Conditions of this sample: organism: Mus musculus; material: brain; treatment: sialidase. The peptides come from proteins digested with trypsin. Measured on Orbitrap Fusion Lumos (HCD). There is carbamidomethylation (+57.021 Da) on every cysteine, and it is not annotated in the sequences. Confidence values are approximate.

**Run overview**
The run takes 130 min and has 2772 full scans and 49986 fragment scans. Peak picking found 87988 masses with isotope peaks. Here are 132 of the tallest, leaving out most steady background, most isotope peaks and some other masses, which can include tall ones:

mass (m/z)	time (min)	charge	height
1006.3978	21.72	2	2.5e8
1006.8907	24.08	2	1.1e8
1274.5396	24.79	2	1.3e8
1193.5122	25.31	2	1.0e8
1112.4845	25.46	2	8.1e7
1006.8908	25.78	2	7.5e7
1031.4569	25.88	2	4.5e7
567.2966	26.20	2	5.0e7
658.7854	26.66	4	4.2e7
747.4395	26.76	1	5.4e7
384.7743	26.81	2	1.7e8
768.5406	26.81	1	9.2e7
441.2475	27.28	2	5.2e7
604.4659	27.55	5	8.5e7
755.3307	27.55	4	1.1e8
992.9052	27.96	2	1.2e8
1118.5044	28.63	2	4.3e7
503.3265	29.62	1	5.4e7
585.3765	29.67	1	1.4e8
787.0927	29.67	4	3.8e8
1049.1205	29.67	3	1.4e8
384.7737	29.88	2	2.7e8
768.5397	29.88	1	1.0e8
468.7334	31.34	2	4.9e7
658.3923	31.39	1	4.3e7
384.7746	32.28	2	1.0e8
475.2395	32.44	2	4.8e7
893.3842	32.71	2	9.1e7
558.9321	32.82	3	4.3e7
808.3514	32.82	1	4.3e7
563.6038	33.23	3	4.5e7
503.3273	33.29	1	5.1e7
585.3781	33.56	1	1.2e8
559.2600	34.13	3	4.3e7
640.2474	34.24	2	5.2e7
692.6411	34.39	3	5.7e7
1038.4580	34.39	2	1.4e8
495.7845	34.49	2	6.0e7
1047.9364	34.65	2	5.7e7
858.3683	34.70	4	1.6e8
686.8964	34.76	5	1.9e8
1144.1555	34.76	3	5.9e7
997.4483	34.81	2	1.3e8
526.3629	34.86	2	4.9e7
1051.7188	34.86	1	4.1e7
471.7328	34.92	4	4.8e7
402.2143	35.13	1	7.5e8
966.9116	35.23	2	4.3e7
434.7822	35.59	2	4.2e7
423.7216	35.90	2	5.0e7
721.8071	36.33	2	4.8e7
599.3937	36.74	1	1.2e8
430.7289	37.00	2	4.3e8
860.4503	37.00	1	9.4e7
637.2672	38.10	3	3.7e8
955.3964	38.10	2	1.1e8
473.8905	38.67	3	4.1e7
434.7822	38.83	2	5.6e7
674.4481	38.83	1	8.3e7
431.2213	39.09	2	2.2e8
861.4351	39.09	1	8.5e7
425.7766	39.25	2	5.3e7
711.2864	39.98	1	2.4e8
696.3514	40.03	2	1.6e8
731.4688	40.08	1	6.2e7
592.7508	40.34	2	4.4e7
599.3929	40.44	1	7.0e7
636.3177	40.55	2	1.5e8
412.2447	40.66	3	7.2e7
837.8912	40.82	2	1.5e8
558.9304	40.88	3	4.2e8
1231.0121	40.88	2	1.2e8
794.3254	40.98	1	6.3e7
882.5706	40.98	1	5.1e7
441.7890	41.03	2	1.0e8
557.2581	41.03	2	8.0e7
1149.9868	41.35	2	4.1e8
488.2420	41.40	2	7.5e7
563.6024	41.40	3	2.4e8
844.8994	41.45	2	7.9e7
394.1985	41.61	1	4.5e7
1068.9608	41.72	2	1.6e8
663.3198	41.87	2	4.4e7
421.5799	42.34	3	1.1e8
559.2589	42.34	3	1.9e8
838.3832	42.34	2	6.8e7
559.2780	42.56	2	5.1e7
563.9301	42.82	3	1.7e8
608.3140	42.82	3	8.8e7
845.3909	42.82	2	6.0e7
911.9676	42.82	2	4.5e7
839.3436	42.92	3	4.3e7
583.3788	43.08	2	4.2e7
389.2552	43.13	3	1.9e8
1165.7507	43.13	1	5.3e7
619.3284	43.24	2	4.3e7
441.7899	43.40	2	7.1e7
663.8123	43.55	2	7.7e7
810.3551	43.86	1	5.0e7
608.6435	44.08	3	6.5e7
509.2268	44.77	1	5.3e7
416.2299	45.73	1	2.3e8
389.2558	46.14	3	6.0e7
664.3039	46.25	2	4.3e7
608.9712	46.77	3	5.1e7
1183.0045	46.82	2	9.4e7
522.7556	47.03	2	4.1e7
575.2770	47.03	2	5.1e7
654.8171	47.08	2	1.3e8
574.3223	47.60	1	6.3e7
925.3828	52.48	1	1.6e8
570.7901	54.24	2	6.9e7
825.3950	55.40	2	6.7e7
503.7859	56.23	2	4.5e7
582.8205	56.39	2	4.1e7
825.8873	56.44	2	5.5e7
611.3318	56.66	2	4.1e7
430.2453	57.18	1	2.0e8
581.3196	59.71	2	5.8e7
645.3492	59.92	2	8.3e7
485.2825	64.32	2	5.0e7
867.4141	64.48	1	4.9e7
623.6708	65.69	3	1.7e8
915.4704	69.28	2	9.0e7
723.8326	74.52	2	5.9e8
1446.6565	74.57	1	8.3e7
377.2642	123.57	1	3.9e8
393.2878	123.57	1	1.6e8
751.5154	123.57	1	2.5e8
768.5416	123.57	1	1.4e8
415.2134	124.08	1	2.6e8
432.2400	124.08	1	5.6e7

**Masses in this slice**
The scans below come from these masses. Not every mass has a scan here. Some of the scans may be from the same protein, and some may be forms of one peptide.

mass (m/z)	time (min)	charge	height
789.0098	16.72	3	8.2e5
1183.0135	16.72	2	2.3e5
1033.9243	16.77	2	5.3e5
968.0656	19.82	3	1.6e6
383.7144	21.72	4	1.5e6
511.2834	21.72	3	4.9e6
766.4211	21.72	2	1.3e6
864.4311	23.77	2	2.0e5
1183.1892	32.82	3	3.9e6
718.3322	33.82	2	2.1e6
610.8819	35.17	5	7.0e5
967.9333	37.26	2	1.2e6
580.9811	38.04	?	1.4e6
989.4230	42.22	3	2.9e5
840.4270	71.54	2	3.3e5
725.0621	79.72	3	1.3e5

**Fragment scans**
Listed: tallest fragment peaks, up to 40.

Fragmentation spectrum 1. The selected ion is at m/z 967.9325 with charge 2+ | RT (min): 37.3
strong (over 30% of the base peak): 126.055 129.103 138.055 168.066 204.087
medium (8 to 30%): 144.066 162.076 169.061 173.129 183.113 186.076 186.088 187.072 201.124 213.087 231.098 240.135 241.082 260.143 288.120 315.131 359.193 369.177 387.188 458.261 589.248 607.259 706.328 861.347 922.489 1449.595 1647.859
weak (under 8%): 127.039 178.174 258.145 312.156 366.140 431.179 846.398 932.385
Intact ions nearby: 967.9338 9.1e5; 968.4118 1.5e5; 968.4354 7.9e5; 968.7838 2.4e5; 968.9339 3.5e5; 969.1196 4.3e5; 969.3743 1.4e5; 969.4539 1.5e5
Candidate peptides:
* VTEGVTEEEDKEAQGQEG | probable
Protein: Neurofilament heavy polypeptide (Nefh, P19246)
Identified fragments:
  846.398 y(8)
  1449.595 y(13)
  201.124 b(2)
  387.188 b(4)
  187.072 y(2)-H2O
  315.131 y(3)-H2O
  183.113 b(2)-H2O
  312.156 b(3)-H2O
  369.177 b(4)-H2O
  173.129 a(2)
  359.193 a(4)
  240.135 internal GVT-H2O
  258.145 internal GVT
  288.120 internal TEG

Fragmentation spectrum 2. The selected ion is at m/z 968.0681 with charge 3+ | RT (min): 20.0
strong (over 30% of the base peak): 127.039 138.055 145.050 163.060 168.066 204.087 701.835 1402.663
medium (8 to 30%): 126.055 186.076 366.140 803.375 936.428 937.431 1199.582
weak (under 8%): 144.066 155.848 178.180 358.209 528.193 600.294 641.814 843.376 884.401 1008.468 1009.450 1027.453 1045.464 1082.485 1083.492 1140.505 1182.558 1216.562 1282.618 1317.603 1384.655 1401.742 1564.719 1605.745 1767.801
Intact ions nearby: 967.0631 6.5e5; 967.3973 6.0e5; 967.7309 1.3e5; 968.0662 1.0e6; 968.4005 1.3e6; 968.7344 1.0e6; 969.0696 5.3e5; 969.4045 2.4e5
Candidate peptides: no reliable match

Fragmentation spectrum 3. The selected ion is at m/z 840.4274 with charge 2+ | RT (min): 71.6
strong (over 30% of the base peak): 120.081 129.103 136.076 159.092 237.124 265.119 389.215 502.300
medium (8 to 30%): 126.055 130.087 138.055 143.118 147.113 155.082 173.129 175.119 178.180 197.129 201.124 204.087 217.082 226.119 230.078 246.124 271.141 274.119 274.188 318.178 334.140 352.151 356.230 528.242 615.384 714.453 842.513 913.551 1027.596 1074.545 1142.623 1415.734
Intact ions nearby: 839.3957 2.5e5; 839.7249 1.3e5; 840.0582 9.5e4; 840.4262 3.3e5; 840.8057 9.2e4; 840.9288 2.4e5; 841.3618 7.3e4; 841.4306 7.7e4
Candidate peptides:
* TYSWDNAQVILAGNK | confident
Protein: Ras-related protein Rab-3C (Rab3c, P62823)
Identified fragments:
  147.113 y(1)
  318.178 y(3)
  389.215 y(4)
  502.300 y(5)
  615.384 y(6)
  714.453 y(7)
  842.513 y(8)
  913.551 y(9)
  1027.596 y(10)
  1142.623 y(11)
  1415.734 y(13)
  265.119 b(2)
  352.151 b(3)
  129.103 y(1)-H2O
  130.087 y(1)-NH3
  334.140 b(3)-H2O
  237.124 a(2)
  230.078 internal DN
  246.124 internal SW-CO
  274.119 internal SW
  136.076 imm. Y
  159.092 imm. W

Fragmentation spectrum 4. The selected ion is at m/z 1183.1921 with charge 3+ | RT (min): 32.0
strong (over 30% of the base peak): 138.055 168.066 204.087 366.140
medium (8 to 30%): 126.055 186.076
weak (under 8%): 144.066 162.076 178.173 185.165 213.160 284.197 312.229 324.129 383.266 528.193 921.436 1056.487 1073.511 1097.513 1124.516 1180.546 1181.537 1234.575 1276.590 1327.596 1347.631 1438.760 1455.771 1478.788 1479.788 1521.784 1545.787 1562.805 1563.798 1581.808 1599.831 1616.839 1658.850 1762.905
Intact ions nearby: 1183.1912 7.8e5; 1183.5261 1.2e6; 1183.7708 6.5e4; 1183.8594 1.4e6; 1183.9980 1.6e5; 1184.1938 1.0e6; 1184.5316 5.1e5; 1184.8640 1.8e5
Candidate peptides: not identified

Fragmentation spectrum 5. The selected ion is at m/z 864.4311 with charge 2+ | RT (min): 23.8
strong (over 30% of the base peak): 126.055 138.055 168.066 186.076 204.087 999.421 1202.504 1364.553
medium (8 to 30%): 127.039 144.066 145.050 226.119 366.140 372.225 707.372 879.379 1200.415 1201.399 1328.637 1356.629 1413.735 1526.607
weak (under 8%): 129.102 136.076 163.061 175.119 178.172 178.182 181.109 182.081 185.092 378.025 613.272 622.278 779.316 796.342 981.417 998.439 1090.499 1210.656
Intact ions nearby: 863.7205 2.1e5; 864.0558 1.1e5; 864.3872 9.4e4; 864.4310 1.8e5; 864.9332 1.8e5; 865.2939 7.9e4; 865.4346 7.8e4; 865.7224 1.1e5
Candidate peptides:
* DSHTRTTHYGSLPQK | possible
Protein: Myelin basic protein (Mbp, P04370), if the peptide is right
Identified fragments:
  372.225 y(3)
  622.278 b(11)²⁺
  1356.629 b(12)
  129.102 y(1)-H2O
  613.272 b(11)-H2O²⁺
  1328.637 a(12)
  136.076 imm. Y

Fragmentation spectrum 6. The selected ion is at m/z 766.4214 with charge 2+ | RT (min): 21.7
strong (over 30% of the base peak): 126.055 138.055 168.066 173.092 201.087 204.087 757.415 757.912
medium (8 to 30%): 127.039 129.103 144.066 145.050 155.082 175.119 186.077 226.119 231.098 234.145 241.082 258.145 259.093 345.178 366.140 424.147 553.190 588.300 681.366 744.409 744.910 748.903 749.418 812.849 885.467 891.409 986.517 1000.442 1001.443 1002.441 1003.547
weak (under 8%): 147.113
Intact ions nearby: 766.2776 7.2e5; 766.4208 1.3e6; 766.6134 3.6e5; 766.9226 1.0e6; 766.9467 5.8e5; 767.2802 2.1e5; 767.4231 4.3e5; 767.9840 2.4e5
Candidate peptides:
* GLSATVTGGQKGRGSR | probable
Protein: Myelin proteolipid protein (Plp1, P60202)
Identified fragments:
  175.119 y(1)
  1003.547 y(10)
  681.366 y(14)²⁺
  258.145 b(3)
  885.467 y(9)-NH3
  986.517 y(10)-NH3
  757.415 prec-H2O²⁺
  757.912 prec-NH3²⁺

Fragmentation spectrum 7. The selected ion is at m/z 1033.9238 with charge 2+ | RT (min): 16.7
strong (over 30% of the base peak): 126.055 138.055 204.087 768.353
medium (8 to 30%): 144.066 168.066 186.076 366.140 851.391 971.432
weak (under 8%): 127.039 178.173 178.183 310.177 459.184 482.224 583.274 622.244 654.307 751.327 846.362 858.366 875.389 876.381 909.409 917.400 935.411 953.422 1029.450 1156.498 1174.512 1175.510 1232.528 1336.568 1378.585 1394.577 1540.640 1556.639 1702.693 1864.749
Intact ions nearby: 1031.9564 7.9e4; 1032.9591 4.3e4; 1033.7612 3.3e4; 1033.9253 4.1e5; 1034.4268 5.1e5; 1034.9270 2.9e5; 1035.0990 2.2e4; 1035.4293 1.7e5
Candidate peptides:
* N(+1298.48)ATGDYK | probable
Protein: CD166 antigen (Alcam, Q61490)
Identified fragments:
  310.177 y(2)
  482.224 y(4)
  583.274 y(5)
  654.307 y(6)
  459.184 b(5)
  622.244 b(6)
  138.055 oxonium HexNAc fragment
  144.066 oxonium HexNAc fragment
  168.066 oxonium HexNAc-2H2O
  186.076 oxonium HexNAc-H2O
  204.087 oxonium HexNAc
  366.140 oxonium HexHexNAc
  768.353 Y0
  971.432 Y1
  1174.512 Y2
  1336.568 Y3
  1175.510 Y2 M+1

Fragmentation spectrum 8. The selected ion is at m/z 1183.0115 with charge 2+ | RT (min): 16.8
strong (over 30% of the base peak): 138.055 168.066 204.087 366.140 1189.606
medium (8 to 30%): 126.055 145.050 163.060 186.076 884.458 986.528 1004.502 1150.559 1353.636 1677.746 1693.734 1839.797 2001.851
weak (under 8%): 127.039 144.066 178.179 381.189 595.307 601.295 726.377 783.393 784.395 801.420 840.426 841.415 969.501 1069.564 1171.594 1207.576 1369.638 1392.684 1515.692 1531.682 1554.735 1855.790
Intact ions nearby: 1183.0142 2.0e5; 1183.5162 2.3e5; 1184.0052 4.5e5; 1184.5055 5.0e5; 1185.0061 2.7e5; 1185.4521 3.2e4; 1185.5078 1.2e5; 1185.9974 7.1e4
Candidate peptides:
* SVTTSLHN(+1378.48)K | probable
Protein: Sortilin-related receptor (Sorl1, O88307)
Identified fragments:
  726.377 b(7)
  840.426 b(8)
  381.189 y(3)-NH3
  783.393 y(7)-NH3
  138.055 oxonium HexNAc fragment
  144.066 oxonium HexNAc fragment
  168.066 oxonium HexNAc-2H2O
  186.076 oxonium HexNAc-H2O
  204.087 oxonium HexNAc
  366.140 oxonium HexHexNAc
  595.307 Y1²⁺
  986.528 Y0
  1189.606 Y1
  1392.684 Y2
  1554.735 Y3

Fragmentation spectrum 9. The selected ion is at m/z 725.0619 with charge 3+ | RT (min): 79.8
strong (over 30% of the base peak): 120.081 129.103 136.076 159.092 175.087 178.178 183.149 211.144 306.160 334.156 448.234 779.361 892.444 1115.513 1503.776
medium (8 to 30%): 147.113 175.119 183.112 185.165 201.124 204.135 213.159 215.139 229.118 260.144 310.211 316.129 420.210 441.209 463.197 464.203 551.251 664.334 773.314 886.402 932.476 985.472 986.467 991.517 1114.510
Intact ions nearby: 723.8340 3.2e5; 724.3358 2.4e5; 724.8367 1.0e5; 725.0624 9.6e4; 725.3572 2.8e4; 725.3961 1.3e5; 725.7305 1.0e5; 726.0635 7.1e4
Candidate peptides:
* MN(+0.98)RKDFVVLPWGKPGNSVK | unlikely
* MNR(+0.98)KDFVVLPWGKPGNSVK | unlikely
Protein: Zinc finger B-box domain-containing protein 1 (ZBBX, A8MT70, Homo sapiens), if the peptide is right
Identified fragments for the leading candidate:
  147.113 y(1)
  892.444 b(7)
  991.517 b(8)
  129.103 y(1)-H2O
  120.081 imm. F
  159.092 imm. W

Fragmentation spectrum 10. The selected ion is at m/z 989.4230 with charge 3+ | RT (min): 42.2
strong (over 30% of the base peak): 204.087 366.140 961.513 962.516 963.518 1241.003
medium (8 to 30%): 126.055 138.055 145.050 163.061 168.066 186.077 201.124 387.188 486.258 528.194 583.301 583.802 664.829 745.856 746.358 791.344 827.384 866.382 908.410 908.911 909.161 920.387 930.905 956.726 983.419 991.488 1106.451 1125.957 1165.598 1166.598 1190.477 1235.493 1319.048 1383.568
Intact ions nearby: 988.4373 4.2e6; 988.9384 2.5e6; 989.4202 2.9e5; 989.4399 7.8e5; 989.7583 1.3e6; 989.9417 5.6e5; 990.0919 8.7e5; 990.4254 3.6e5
Candidate peptides:
* VTEGVTEEEDKEAQ(+0.98)GQEGEEAEEGEEK | possible
* VTEGVTEEEDKEAQGQ(+0.98)EGEEAEEGEEK | unlikely
Protein: Neurofilament heavy polypeptide (Nefh, P19246)
Identified fragments for the leading candidate:
  791.344 y(7)
  920.387 y(8)
  1106.451 y(10)
  1235.493 y(11)
  1125.957 y(20)²⁺
  1190.477 y(21)²⁺
  1241.003 y(22)²⁺
  1319.048 y(24)²⁺
  1383.568 y(25)²⁺
  201.124 b(2)
  387.188 b(4)
  486.258 b(5)
  866.382 b(16)²⁺
  930.905 b(17)²⁺
  827.384 b(8)-H2O
  983.419 prec-H2O³⁺

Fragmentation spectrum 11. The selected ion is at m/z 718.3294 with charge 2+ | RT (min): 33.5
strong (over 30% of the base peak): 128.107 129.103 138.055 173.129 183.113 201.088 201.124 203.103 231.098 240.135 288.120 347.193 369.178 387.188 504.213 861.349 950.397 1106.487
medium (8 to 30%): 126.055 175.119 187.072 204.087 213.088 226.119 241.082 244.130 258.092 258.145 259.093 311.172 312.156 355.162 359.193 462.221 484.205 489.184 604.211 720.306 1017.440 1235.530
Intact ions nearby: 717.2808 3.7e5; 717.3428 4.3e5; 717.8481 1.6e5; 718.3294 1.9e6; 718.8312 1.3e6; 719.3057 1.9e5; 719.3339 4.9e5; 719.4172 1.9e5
Against scan 1, this peptide measures about 499.21 Da lighter. Shared peaks include scan 1's b(2) and b(4). Moved by the same mass: that scan's y(8) to 347.193 (y(3) here), y(13) to 950.397 (y(8) here).
Candidate peptides:
* VTEGVTEEEDKEA | confident
Protein: Neurofilament heavy polypeptide (Nefh, P19246)
Identified fragments:
  347.193 y(3)
  462.221 y(4)
  720.306 y(6)
  950.397 y(8)
  1106.487 y(10)
  1235.530 y(11)
  201.124 b(2)
  387.188 b(4)
  201.088 y(2)-H2O
  183.113 b(2)-H2O
  312.156 b(3)-H2O
  369.178 b(4)-H2O
  173.129 a(2)
  359.193 a(4)
  187.072 internal EG
  203.103 internal TE-CO
  213.088 internal TE-H2O
  231.098 internal TE
  240.135 internal KE-H2O
  241.082 internal EE-H2O
  244.130 internal DK
  258.145 internal KE
  259.093 internal EE
  288.120 internal TEG
  489.184 internal TEEE

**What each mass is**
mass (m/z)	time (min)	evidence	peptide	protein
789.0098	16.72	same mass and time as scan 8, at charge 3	SVTTSLHN(+1378.48)K	Sorl1
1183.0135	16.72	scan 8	SVTTSLHN(+1378.48)K	Sorl1
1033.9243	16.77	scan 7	N(+1298.48)ATGDYK	Alcam
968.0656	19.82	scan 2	unassigned	-
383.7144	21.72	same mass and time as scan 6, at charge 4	GLSATVTGGQKGRGSR	Plp1
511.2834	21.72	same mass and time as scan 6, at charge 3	GLSATVTGGQKGRGSR	Plp1
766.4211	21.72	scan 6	GLSATVTGGQKGRGSR	Plp1
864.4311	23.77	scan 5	DSHTRTTHYGSLPQK (uncertain)	Mbp, if the peptide is right
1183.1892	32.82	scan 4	unassigned	-
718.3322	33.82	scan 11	VTEGVTEEEDKEA	Nefh
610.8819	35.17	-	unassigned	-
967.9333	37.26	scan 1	VTEGVTEEEDKEAQGQEG	Nefh
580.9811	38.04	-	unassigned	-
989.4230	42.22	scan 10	VTEGVTEEEDKEAQ(+0.98)GQEGEEAEEGEEK (site uncertain)	Nefh
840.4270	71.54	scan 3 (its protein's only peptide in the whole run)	TYSWDNAQVILAGNK	Rab3c (rests on one peptide)
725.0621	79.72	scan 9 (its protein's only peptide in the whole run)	MN(+0.98)RKDFVVLPWGKPGNSVK (only a guess)	ZBBX, if the peptide is right (rests on one peptide)

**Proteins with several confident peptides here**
- Scans 1, 10 and 11: 3 peptides of Neurofilament heavy polypeptide (Nefh, P19246). These scans cover residues 464-490 of its 1090 residues.